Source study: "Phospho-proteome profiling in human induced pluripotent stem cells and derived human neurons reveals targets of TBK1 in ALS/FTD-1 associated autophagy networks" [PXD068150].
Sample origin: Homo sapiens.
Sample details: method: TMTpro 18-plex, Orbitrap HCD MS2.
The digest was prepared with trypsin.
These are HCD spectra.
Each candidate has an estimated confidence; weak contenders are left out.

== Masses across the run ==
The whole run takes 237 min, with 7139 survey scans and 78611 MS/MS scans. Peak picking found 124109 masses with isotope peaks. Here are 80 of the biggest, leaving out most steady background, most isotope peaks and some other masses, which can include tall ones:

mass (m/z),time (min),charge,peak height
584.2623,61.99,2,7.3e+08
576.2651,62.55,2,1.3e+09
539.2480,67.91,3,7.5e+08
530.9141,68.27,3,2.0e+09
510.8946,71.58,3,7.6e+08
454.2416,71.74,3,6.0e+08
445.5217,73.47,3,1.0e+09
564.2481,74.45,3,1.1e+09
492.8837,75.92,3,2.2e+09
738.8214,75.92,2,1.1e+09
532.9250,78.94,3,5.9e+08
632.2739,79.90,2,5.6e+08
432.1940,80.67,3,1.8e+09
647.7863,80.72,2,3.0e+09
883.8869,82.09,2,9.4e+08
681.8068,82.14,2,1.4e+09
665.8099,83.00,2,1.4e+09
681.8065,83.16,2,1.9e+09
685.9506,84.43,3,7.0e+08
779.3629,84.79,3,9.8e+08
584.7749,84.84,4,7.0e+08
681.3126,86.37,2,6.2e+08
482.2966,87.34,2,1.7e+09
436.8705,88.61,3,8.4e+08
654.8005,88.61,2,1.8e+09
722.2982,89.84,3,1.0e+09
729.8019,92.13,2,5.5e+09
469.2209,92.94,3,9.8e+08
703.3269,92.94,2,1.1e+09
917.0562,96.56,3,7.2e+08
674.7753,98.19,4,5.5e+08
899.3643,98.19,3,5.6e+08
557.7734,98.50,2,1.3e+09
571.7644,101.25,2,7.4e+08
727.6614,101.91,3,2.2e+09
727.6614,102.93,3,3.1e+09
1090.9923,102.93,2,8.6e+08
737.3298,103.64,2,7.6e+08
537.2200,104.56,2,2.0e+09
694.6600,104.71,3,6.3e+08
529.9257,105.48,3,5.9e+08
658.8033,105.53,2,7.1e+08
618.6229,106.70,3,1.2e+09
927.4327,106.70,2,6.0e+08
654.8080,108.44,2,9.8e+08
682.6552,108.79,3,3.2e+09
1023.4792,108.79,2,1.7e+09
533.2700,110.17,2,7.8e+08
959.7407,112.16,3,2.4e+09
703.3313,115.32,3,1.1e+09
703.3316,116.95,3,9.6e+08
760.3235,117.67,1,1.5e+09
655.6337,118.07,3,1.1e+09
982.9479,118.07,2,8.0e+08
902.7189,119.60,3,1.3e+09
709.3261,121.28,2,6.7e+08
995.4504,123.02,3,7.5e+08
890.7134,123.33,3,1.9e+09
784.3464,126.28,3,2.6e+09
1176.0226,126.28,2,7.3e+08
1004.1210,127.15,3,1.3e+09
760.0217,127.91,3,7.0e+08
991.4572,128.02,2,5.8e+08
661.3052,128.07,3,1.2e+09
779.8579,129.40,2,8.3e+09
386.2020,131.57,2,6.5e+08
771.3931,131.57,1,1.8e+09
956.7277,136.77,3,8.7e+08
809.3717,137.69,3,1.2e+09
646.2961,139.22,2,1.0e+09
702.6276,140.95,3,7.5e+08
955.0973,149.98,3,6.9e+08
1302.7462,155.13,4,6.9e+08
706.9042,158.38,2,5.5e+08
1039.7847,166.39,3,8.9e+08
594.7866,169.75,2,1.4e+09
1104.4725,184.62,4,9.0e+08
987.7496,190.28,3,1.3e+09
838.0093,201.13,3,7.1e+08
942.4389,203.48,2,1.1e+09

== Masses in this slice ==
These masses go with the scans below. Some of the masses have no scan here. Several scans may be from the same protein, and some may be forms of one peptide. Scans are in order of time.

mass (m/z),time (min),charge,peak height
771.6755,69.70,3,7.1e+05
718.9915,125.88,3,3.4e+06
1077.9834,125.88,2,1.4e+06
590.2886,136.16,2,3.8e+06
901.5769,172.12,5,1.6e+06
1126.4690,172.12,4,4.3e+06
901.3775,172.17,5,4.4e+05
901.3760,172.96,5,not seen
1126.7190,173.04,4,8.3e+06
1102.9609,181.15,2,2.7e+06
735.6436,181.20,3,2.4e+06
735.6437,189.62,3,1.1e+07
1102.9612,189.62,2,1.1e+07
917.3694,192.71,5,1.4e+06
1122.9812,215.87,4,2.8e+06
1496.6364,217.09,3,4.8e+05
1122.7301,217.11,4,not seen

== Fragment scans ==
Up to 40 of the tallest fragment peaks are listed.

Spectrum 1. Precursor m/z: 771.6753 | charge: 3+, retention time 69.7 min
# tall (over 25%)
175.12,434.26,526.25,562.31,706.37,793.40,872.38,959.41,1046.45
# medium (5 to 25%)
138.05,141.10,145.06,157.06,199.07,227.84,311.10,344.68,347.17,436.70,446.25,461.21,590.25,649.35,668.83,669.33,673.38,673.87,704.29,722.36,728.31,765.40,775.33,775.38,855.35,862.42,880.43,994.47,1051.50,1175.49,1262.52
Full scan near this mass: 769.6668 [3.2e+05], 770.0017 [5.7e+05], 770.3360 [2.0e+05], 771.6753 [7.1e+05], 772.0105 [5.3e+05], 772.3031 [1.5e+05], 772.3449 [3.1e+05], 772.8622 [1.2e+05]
Ranking:
- (tmtpro)-EQSGSSNGSESSPANENGDR, 99%
Annotated peaks: {"internal-SG": 145.06, "y1": 175.12, "y3": 347.17, "b1": 434.26, "y8 2+": 436.70, "y4": 461.21, "b2": 562.31, "y5": 590.25, "b3": 649.35, "y6": 704.29, "b4": 706.37, "a5": 765.40, "y7": 775.33, "b5-H2O": 775.38, "b5": 793.40, "y8-NH3": 855.35, "b6-H2O": 862.42, "y8": 872.38, "b6": 880.43, "y9": 959.41, "b7": 994.47, "y10": 1046.45, "b8": 1051.50, "y11": 1175.49, "y12": 1262.52}

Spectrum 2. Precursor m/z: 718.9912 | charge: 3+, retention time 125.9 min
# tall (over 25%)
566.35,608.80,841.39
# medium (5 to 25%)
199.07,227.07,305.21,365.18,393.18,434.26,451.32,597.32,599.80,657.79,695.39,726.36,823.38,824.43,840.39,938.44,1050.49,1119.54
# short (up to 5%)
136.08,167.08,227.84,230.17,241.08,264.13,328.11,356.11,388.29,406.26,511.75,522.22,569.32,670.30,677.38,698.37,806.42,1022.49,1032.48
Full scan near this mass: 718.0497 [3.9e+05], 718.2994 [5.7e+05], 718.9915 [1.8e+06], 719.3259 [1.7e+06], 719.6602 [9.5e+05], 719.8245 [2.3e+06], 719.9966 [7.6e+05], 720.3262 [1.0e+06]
Ranking:
- (tmtpro)-EYEDPPS(ph)EEEDK(tmtpro), 99%
Annotated peaks: {"Y immonium": 136.08, "whole tag": 305.21, "a1": 406.26, "b1": 434.26, "y1": 451.32, "y6-H3PO4 2+": 511.75, "y2": 566.35, "a2": 569.32, "b2": 597.32, "y8-H3PO4 2+": 608.80, "y8 2+": 657.79, "y3-H2O": 677.38, "y3": 695.39, "a3": 698.37, "b3": 726.36, "y4-H2O": 806.42, "b4-H2O": 823.38, "y4": 824.43, "b4": 841.39, "b5": 938.44, "y6-H3PO4": 1022.49, "y7-H3PO4": 1119.54}

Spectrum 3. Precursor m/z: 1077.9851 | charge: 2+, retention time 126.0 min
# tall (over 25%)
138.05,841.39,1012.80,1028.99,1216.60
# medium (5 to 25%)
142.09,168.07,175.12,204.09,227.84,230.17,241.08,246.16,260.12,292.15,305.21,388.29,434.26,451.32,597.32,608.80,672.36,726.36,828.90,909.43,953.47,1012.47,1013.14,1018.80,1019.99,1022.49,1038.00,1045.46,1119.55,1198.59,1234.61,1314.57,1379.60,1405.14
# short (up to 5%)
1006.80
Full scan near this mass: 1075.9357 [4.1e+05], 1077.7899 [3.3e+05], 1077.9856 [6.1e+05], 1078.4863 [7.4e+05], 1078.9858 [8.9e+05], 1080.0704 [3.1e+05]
The same neutral mass as scan 2, in a different charge state and at about the same time. Shared peaks include that scan's b1, b2, b3, b4 and y1.
Ranking:
- (tmtpro)-EYEDPPS(ph)EEEDK(tmtpro), 99%
Annotated peaks: {"whole tag": 305.21, "b1": 434.26, "y1": 451.32, "b2": 597.32, "y8-H3PO4 2+": 608.80, "b3": 726.36, "b4": 841.39, "y5": 953.47, "y6-H3PO4": 1022.49, "precursor-H3PO4 2+": 1028.99, "y7-H3PO4": 1119.55, "y8-H3PO4": 1216.60, "y8": 1314.57}

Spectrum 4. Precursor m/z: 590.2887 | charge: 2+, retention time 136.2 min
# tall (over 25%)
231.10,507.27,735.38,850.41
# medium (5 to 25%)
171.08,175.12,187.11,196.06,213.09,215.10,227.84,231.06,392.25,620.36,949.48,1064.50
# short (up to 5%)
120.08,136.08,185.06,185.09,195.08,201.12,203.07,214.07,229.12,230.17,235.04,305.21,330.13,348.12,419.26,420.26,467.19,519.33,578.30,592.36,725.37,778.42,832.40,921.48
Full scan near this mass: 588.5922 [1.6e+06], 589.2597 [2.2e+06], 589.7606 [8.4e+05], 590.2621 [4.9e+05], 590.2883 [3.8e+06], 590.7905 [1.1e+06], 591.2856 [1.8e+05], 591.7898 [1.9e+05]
Ranking:
- (tmtpro)-SDLDDVDP, 99%
Annotated peaks: {"internal-DV-CO": 187.11, "internal-DL-CO": 201.12, "internal-DD-CO": 203.07, "y2-H2O": 213.09, "internal-DV": 215.10, "internal-DL": 229.12, "internal-DD": 231.06, "y2": 231.10, "whole tag": 305.21, "internal-DDV": 330.13, "b1": 392.25, "b2": 507.27, "a3": 592.36, "b3": 620.36, "b4": 735.38, "b5-H2O": 832.40, "b5": 850.41, "a6": 921.48, "b6": 949.48, "b7": 1064.50}

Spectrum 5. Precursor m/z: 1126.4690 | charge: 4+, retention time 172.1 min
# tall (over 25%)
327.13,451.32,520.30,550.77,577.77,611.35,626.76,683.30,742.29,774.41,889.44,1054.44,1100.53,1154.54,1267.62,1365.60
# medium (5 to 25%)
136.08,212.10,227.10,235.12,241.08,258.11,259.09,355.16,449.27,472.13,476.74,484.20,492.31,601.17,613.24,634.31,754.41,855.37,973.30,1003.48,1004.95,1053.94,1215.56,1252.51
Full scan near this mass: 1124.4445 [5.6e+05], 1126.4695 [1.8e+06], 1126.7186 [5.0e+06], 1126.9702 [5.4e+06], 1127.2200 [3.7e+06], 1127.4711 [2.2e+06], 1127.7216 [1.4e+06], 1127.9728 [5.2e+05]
Ranking:
- (tmtpro)-GSAPHS(ph)ESDLPEQEEEILGS(ph)DDDEQEDPNDYC(cam)K(tmtpro), 85%
- none of these, 15%
Annotated peaks: {"Y immonium": 136.08, "internal-PN": 212.10, "internal-PE": 227.10, "internal-PH": 235.12, "internal-EE-H2O": 241.08, "internal-EQ": 258.11, "internal-EE": 259.09, "internal-DPN": 327.13, "internal-PEQ": 355.16, "b2": 449.27, "y1": 451.32, "b7-H3PO4 2+": 476.74, "internal-PEQE": 484.20, "a3": 492.31, "b3": 520.30, "y6 2+": 550.77, "b9-H3PO4 2+": 577.77, "y2": 611.35, "internal-PEQEE": 613.24, "b9 2+": 626.76, "b10-H3PO4 2+": 634.31, "b10 2+": 683.30, "internal-PEQEEE": 742.29, "b5": 754.41, "y3": 774.41, "y4": 889.44, "y5": 1003.48, "b16-H3PO4 2+": 1004.95, "b16 2+": 1053.94, "b16 2+ isotope": 1054.44, "y6": 1100.53, "b9-H3PO4": 1154.54, "y7": 1215.56, "b9": 1252.51, "b10-H3PO4": 1267.62, "b10": 1365.60}

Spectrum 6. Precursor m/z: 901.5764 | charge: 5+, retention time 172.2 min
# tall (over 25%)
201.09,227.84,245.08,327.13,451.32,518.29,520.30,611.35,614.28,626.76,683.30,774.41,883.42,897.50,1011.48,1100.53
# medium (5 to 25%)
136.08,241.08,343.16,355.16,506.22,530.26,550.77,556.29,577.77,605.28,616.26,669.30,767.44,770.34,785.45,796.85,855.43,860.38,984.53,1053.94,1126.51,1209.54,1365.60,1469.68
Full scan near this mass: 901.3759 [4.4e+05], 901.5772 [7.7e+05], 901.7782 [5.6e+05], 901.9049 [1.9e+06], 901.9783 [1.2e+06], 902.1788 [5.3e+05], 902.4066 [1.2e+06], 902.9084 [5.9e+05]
Ranking:
- (tmtpro)-GSAPHS(ph)ESDLPEQEEEILGS(ph)DDDEQEDPNDYC(cam)K(tmtpro) selected as M+1, 60%
- (tmtpro)-GSAPHSES(ph)DLPEQEEEILGS(ph)DDDEQEDPNDYC(cam)K(tmtpro) selected as M+1, 30%
Annotated peaks, assuming the first: {"Y immonium": 136.08, "internal-DPN": 327.13, "internal-PEQ": 355.16, "y1": 451.32, "b3": 520.30, "y6 2+": 550.77, "b9-H3PO4 2+": 577.77, "y2": 611.35, "b9 2+": 626.76, "b10 2+": 683.30, "y3": 774.41, "b13 2+": 860.38, "b16 2+": 1053.94, "y6": 1100.53, "b10": 1365.60}

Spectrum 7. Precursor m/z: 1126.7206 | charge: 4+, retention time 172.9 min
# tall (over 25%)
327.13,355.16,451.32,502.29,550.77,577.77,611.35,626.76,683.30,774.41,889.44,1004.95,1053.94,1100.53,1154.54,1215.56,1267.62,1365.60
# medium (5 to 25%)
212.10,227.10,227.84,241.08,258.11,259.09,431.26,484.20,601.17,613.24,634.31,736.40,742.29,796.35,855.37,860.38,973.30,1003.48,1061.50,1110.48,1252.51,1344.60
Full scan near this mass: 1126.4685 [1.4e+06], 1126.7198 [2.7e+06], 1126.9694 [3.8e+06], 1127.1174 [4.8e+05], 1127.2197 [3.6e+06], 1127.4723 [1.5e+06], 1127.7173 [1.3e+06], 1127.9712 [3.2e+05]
Ranking:
- (tmtpro)-GS(ph)APHSESDLPEQEEEILGS(ph)DDDEQEDPNDYC(cam)K(tmtpro) selected as M+1, 98%
Annotated peaks: {"internal-PN": 212.10, "internal-PE": 227.10, "internal-EE-H2O": 241.08, "internal-EQ": 258.11, "internal-EE": 259.09, "internal-DPN": 327.13, "internal-PEQ": 355.16, "b2-H3PO4": 431.26, "y1": 451.32, "internal-PEQE": 484.20, "b3-H3PO4": 502.29, "y6 2+": 550.77, "b9-H3PO4 2+": 577.77, "y2": 611.35, "internal-PEQEE": 613.24, "b9 2+": 626.76, "b10-H3PO4 2+": 634.31, "b10 2+": 683.30, "b5-H3PO4": 736.40, "internal-PEQEEE": 742.29, "y3": 774.41, "b12 2+": 796.35, "b13 2+": 860.38, "y4": 889.44, "y5": 1003.48, "b16-H3PO4 2+": 1004.95, "b16 2+": 1053.94, "b17-H3PO4 2+": 1061.50, "y6": 1100.53, "b17 2+": 1110.48, "b9-H3PO4": 1154.54, "y7": 1215.56, "b9": 1252.51, "b10-H3PO4": 1267.62, "y8": 1344.60, "b10": 1365.60}

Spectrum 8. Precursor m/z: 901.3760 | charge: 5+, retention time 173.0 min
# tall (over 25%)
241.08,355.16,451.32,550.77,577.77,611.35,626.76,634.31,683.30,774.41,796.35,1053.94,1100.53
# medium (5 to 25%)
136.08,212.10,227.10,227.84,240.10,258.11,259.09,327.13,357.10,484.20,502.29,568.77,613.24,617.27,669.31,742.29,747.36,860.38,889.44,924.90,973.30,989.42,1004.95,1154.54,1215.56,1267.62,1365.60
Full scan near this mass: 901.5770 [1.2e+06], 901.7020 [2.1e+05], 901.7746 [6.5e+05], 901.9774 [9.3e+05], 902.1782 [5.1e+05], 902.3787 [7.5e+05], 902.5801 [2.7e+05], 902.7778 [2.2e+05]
The same neutral mass as scan 5, at another charge. A modification may sit on another residue here, which would move the fragments between the two sites. The peaks in common include scan 5's b16 2+, y1, y2, y3, y4, y6, y6 2+ and y7.
Ranking:
- (tmtpro)-GS(ph)APHSESDLPEQEEEILGS(ph)DDDEQEDPNDYC(cam)K(tmtpro), 65%
- (tmtpro)-GSAPHS(ph)ESDLPEQEEEILGS(ph)DDDEQEDPNDYC(cam)K(tmtpro), 15%
- (tmtpro)-GSAPHSES(ph)DLPEQEEEILGS(ph)DDDEQEDPNDYC(cam)K(tmtpro), 10%
Annotated peaks, assuming the first: {"Y immonium": 136.08, "internal-PN": 212.10, "internal-PE": 227.10, "internal-EQ-H2O": 240.10, "internal-EE-H2O": 241.08, "internal-EQ": 258.11, "internal-EE": 259.09, "internal-DPN": 327.13, "internal-PEQ": 355.16, "y1": 451.32, "internal-PEQE": 484.20, "b3-H3PO4": 502.29, "y6 2+": 550.77, "b9-H3PO4 2+": 577.77, "y2": 611.35, "internal-PEQEE": 613.24, "b9 2+": 626.76, "b10-H3PO4 2+": 634.31, "b10 2+": 683.30, "internal-PEQEEE": 742.29, "b12-H3PO4 2+": 747.36, "y3": 774.41, "b12 2+": 796.35, "b13 2+": 860.38, "y4": 889.44, "b14 2+": 924.90, "b15 2+": 989.42, "b16-H3PO4 2+": 1004.95, "b16 2+": 1053.94, "y6": 1100.53, "b9-H3PO4": 1154.54, "y7": 1215.56, "b10-H3PO4": 1267.62, "b10": 1365.60}

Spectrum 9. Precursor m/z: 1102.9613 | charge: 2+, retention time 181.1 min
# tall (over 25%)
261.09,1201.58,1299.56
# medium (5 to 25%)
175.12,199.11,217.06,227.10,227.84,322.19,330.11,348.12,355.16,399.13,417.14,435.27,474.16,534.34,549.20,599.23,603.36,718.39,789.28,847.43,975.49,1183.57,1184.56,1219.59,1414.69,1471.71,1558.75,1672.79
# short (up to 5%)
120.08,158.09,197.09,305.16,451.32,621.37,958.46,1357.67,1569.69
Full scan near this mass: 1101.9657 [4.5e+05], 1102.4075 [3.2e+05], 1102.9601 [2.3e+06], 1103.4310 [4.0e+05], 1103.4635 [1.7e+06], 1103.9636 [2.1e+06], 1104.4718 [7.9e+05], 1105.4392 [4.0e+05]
Ranking:
- (ac)-AM(ox)SSGGSGGGVPEQEDS(ph)VLFR, 99%
Annotated peaks: {"F immonium": 120.08, "y1-NH3": 158.09, "y1": 175.12, "b2-CH4SO": 197.09, "internal-PE-CO": 199.11, "internal-PE": 227.10, "b2": 261.09, "y2-NH3": 305.16, "y2": 322.19, "b3-H2O": 330.11, "b3": 348.12, "internal-PEQ": 355.16, "b4-H2O": 417.14, "y3": 435.27, "b5-H2O": 474.16, "y4": 534.34, "b6": 549.20, "internal-PEQED": 599.23, "y5-H3PO4": 603.36, "y6-H3PO4": 718.39, "b10-H2O": 789.28, "y7-H3PO4": 847.43, "y8-H3PO4": 975.49, "y10-H3PO4": 1201.58, "y10": 1299.56, "y12-H3PO4": 1357.67, "y13-H3PO4": 1414.69, "y14-H3PO4": 1471.71, "y15-H3PO4": 1558.75, "y14": 1569.69, "y17-H3PO4": 1672.79}

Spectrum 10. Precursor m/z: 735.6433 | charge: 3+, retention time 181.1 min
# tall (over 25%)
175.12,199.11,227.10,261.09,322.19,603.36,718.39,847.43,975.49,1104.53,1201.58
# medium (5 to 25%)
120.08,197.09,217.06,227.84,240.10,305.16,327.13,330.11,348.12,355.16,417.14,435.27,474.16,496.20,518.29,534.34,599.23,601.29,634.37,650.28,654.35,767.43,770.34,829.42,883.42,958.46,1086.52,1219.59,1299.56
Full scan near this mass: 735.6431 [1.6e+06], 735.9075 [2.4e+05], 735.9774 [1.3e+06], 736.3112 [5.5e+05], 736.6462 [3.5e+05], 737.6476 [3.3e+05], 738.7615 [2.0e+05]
The same neutral mass as scan 9, at another charge and at about the same time. Shared peaks include scan 9's b2, b3, y1, y2, y3, y4 and y10.
Ranking:
- (ac)-AM(ox)SSGGSGGGVPEQEDS(ph)VLFR, 99%
Annotated peaks: {"F immonium": 120.08, "y1": 175.12, "b2-CH4SO": 197.09, "internal-PE-CO": 199.11, "internal-PE": 227.10, "b2": 261.09, "y2-NH3": 305.16, "y2": 322.19, "b3-H2O": 330.11, "b3": 348.12, "internal-PEQ": 355.16, "b4-H2O": 417.14, "y3": 435.27, "b5-H2O": 474.16, "y4": 534.34, "internal-PEQED": 599.23, "y10-H3PO4 2+": 601.29, "y5-H3PO4": 603.36, "y10 2+": 650.28, "y6-H3PO4": 718.39, "y7-H3PO4": 847.43, "y8-H3PO4": 975.49, "y9-H3PO4": 1104.53, "y10-H3PO4": 1201.58, "y10": 1299.56}

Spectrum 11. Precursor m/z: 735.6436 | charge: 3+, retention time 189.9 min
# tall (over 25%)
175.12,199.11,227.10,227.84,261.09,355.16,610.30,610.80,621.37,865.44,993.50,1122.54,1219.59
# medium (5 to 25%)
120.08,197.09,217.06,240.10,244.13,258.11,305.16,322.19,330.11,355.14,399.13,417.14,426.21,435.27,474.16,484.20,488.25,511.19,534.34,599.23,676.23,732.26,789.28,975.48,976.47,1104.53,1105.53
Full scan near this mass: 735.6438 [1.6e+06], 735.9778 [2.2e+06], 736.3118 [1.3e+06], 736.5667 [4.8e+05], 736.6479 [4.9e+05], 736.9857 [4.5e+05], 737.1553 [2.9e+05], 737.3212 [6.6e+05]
The same precursor as scan 10, but 9 min later. A modification may sit on another residue here, which would move the fragments between the two sites. Shared peaks include scan 10's b2, y1, y2, y3 and y4.
Ranking:
- (ac)-AM(ox)S(ph)SGGSGGGVPEQEDSVLFR, 65%
- (ac)-AM(ox)SS(ph)GGSGGGVPEQEDSVLFR, 20%
- (ac)-AM(ox)SSGGS(ph)GGGVPEQEDSVLFR, 15%
Annotated peaks, assuming the first: {"F immonium": 120.08, "y1": 175.12, "b2-CH4SO": 197.09, "internal-PE-CO": 199.11, "internal-PE": 227.10, "internal-EQ-H2O": 240.10, "internal-EQ": 258.11, "b2": 261.09, "y2-NH3": 305.16, "y2": 322.19, "b3-H3PO4": 330.11, "internal-PEQ": 355.16, "b4-H3PO4": 417.14, "y3": 435.27, "b5-H3PO4": 474.16, "internal-PEQE": 484.20, "y8-H2O 2+": 488.25, "y4": 534.34, "internal-PEQED": 599.23, "y10 2+": 610.30, "y10 2+ isotope": 610.80, "y5": 621.37, "b9-H3PO4": 732.26, "b10-H3PO4": 789.28, "y7": 865.44, "y8-H2O": 975.48, "y8-NH3": 976.47, "y8": 993.50, "y9-H2O": 1104.53, "y9-H2O isotope": 1105.53, "y9": 1122.54, "y10": 1219.59}

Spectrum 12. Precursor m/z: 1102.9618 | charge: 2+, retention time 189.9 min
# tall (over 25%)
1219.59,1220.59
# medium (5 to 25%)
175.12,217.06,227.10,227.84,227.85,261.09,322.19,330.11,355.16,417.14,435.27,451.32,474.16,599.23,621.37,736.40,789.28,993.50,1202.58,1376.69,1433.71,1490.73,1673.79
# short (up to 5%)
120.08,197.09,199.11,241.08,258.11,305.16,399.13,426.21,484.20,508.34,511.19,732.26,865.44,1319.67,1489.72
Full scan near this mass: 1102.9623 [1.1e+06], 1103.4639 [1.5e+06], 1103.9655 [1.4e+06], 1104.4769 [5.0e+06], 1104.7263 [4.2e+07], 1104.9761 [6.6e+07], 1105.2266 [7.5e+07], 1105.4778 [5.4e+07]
The same neutral mass as scan 10, at another charge, but 9 min later. A modification may sit on another residue here, which would move the fragments between the two sites. Shared peaks include that scan's b2, y1, y2 and y3.
Ranking:
- (ac)-AM(ox)S(ph)SGGSGGGVPEQEDSVLFR, 65%
- (ac)-AM(ox)SS(ph)GGSGGGVPEQEDSVLFR, 25%
- (ac)-AM(ox)SSGGS(ph)GGGVPEQEDSVLFR, 10%
Annotated peaks, assuming the first: {"F immonium": 120.08, "y1": 175.12, "b2-CH4SO": 197.09, "internal-PE-CO": 199.11, "internal-PE": 227.10, "internal-EQ": 258.11, "b2": 261.09, "y2-NH3": 305.16, "y2": 322.19, "b3-H3PO4": 330.11, "internal-PEQ": 355.16, "b4-H3PO4": 417.14, "y3": 435.27, "b5-H3PO4": 474.16, "internal-PEQE": 484.20, "internal-PEQED": 599.23, "y5": 621.37, "b9-H3PO4": 732.26, "y6": 736.40, "b10-H3PO4": 789.28, "y7": 865.44, "y8": 993.50, "y10": 1219.59, "y10 isotope": 1220.59, "y14": 1489.72, "y17-NH3": 1673.79}

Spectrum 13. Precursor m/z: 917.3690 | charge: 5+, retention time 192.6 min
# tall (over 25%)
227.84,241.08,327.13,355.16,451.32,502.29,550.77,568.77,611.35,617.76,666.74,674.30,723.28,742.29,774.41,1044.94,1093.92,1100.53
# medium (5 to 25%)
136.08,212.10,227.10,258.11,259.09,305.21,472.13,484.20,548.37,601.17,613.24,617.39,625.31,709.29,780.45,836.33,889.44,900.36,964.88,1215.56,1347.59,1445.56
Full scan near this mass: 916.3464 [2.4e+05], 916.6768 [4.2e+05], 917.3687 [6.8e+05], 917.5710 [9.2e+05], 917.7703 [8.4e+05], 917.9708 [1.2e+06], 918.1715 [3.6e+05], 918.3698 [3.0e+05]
Ranking:
- (tmtpro)-GS(ph)APHS(ph)ESDLPEQEEEILGS(ph)DDDEQEDPNDYC(cam)K(tmtpro), 50%
- (tmtpro)-GS(ph)APHSES(ph)DLPEQEEEILGS(ph)DDDEQEDPNDYC(cam)K(tmtpro), 35%
- none of these, 15%
Annotated peaks, assuming the first: {"Y immonium": 136.08, "internal-PN": 212.10, "internal-PE": 227.10, "internal-EE-H2O": 241.08, "internal-EQ": 258.11, "internal-EE": 259.09, "whole tag": 305.21, "internal-DPN": 327.13, "internal-PEQ": 355.16, "y1": 451.32, "internal-PEQE": 484.20, "b3-H3PO4": 502.29, "y6 2+": 550.77, "y2": 611.35, "internal-PEQEE": 613.24, "b9-H3PO4 2+": 617.76, "b9 2+": 666.74, "b10-H3PO4 2+": 674.30, "b10 2+": 723.28, "internal-PEQEEE": 742.29, "y3": 774.41, "b12 2+": 836.33, "y4": 889.44, "b13 2+": 900.36, "b14 2+": 964.88, "b16-H3PO4 2+": 1044.94, "b16 2+": 1093.92, "y6": 1100.53, "y7": 1215.56, "b10-H3PO4": 1347.59, "b10": 1445.56}

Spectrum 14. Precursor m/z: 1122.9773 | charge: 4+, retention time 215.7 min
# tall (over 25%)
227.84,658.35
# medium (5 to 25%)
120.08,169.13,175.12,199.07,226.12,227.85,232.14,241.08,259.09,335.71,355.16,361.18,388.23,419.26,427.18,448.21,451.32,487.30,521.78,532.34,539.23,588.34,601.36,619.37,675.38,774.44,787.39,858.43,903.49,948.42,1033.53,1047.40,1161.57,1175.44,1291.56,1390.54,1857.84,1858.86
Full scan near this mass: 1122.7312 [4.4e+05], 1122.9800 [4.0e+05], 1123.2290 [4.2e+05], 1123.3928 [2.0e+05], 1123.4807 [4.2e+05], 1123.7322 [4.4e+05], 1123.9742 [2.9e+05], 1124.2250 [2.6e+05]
Ranking:
- (tmtpro)-ENDS(ph)SEEVDVFQGSS(ph)PVDDIPQEETEEEEVSTVNVR selected as M+1, 35%
- (tmtpro)-ENDSS(ph)EEVDVFQGSS(ph)PVDDIPQEETEEEEVSTVNVR selected as M+1, 25%
- (tmtpro)-ENDS(ph)SEEVDVFQGS(ph)SPVDDIPQEETEEEEVSTVNVR selected as M+1, 10%
- (tmtpro)-ENDSS(ph)EEVDVFQGS(ph)SPVDDIPQEETEEEEVSTVNVR selected as M+1, 5%
- none of these, 25%
Annotated peaks, assuming the first: {"F immonium": 120.08, "y1": 175.12, "internal-PQ": 226.12, "internal-EE-H2O": 241.08, "internal-EE": 259.09, "internal-PQE": 355.16, "y3": 388.23, "internal-PVDD": 427.18, "y4": 487.30, "y5": 588.34, "y6-NH3": 658.35, "y6": 675.38, "y7": 774.44, "y8": 903.49, "b6-H3PO4": 948.42, "y10": 1161.57, "b7": 1175.44, "b9-H3PO4": 1291.56, "y16-NH3": 1857.84, "y16-NH3 isotope": 1858.86}

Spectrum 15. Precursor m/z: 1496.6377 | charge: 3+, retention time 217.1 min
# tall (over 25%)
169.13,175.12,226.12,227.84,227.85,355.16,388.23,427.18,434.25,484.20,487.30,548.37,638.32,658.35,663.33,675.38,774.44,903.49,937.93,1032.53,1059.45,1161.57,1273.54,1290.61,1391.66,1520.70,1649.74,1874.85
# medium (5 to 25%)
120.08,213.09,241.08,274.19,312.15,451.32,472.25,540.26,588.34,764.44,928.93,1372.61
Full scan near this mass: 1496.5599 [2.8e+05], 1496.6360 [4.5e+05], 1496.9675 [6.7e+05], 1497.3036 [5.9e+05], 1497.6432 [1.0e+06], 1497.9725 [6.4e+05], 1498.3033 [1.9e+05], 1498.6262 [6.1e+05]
Ranking:
- (tmtpro)-ENDS(ph)S(ph)EEVDVFQGSSPVDDIPQEETEEEEVSTVNVR, 30%
- (tmtpro)-ENDSS(ph)EEVDVFQGSS(ph)PVDDIPQEETEEEEVSTVNVR, 25%
- (tmtpro)-ENDS(ph)SEEVDVFQGSS(ph)PVDDIPQEETEEEEVSTVNVR, 20%
- (tmtpro)-ENDSS(ph)EEVDVFQGS(ph)SPVDDIPQEETEEEEVSTVNVR, 5%
- none of these, 20%
Annotated peaks, assuming the first: {"F immonium": 120.08, "y1": 175.12, "internal-PQ": 226.12, "y2": 274.19, "internal-PVD": 312.15, "internal-PQE": 355.16, "y3": 388.23, "internal-PVDD": 427.18, "b1": 434.25, "internal-PQEE": 484.20, "y4": 487.30, "internal-PVDDI": 540.26, "y5": 588.34, "y6-NH3": 658.35, "b3": 663.33, "y6": 675.38, "y7": 774.44, "y8": 903.49, "y16-H2O 2+": 928.93, "y16 2+": 937.93, "y9": 1032.53, "y10": 1161.57, "y11": 1290.61, "y12": 1391.66, "y13": 1520.70, "y14": 1649.74, "y16": 1874.85}

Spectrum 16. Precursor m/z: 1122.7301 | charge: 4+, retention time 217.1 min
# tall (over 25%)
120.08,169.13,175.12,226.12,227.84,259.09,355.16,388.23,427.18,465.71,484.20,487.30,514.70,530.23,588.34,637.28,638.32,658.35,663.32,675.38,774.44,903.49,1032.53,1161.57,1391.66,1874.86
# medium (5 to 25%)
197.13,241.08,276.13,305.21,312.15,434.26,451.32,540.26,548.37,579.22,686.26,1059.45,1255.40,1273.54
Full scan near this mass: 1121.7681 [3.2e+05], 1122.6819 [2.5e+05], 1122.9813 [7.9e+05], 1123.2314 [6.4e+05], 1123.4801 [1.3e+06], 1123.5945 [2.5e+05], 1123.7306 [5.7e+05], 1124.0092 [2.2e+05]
Ranking:
- (tmtpro)-ENDS(ph)S(ph)EEVDVFQGSSPVDDIPQEETEEEEVSTVNVR, 90%
Annotated peaks: {"F immonium": 120.08, "internal-PV-CO": 169.13, "y1": 175.12, "internal-PV": 197.13, "internal-PQ": 226.12, "internal-EE-H2O": 241.08, "internal-EE": 259.09, "internal-FQ": 276.13, "whole tag": 305.21, "internal-PVD": 312.15, "internal-PQE": 355.16, "y3": 388.23, "internal-PVDD": 427.18, "b1": 434.26, "internal-PQEE": 484.20, "y4": 487.30, "internal-PVDDI": 540.26, "y5": 588.34, "y6-NH3": 658.35, "b3": 663.32, "y6": 675.38, "y7": 774.44, "y8": 903.49, "y9": 1032.53, "y10": 1161.57, "b7": 1255.40, "y12": 1391.66, "y16": 1874.86}

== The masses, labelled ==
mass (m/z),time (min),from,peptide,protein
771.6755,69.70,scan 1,(tmtpro)-EQSGSSNGSESSPANENGDR,USP24
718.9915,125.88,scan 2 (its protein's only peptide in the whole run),(tmtpro)-EYEDPPS(ph)EEEDK(tmtpro),FRMD3 (rests on one peptide)
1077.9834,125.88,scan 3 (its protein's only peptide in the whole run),(tmtpro)-EYEDPPS(ph)EEEDK(tmtpro),FRMD3 (rests on one peptide)
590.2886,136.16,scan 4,(tmtpro)-SDLDDVDP,USP24
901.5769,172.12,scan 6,(tmtpro)-GSAPHS(ph)ESDLPEQEEEILGS(ph)DDDEQEDPNDYC(cam)K(tmtpro) selected as M+1 (site uncertain),SRPK1
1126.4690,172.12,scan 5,(tmtpro)-GSAPHS(ph)ESDLPEQEEEILGS(ph)DDDEQEDPNDYC(cam)K(tmtpro),SRPK1
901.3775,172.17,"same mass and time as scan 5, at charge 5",(tmtpro)-GSAPHS(ph)ESDLPEQEEEILGS(ph)DDDEQEDPNDYC(cam)K(tmtpro),SRPK1
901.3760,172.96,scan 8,(tmtpro)-GS(ph)APHSESDLPEQEEEILGS(ph)DDDEQEDPNDYC(cam)K(tmtpro) (site uncertain),SRPK1
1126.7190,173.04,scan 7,(tmtpro)-GS(ph)APHSESDLPEQEEEILGS(ph)DDDEQEDPNDYC(cam)K(tmtpro) selected as M+1,SRPK1
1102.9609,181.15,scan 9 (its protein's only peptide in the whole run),(ac)-AM(ox)SSGGSGGGVPEQEDS(ph)VLFR,SMN1 (rests on one peptide)
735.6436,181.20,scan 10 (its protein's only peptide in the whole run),(ac)-AM(ox)SSGGSGGGVPEQEDS(ph)VLFR,SMN1 (rests on one peptide)
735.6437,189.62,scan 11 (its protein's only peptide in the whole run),(ac)-AM(ox)S(ph)SGGSGGGVPEQEDSVLFR (site uncertain),SMN1 (rests on one peptide)
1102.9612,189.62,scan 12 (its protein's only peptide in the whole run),(ac)-AM(ox)S(ph)SGGSGGGVPEQEDSVLFR (site uncertain),SMN1 (rests on one peptide)
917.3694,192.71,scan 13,(tmtpro)-GS(ph)APHS(ph)ESDLPEQEEEILGS(ph)DDDEQEDPNDYC(cam)K(tmtpro) (only a guess),"SRPK1, if the peptide is right"
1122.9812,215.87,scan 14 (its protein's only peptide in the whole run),(tmtpro)-ENDS(ph)SEEVDVFQGSS(ph)PVDDIPQEETEEEEVSTVNVR selected as M+1 (only a guess),"PDS5B, if the peptide is right (rests on one peptide)"
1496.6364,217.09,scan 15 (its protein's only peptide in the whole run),(tmtpro)-ENDS(ph)S(ph)EEVDVFQGSSPVDDIPQEETEEEEVSTVNVR (site uncertain),PDS5B (rests on one peptide)
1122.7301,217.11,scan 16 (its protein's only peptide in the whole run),(tmtpro)-ENDS(ph)S(ph)EEVDVFQGSSPVDDIPQEETEEEEVSTVNVR,PDS5B (rests on one peptide)

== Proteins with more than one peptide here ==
- Scans 1 and 4: 2 peptides of Ubiquitin carboxyl-terminal hydrolase 24 (USP24, Q9UPU5). These scans cover residues 2577-2596 and 2613-2620 of its 2620 residues.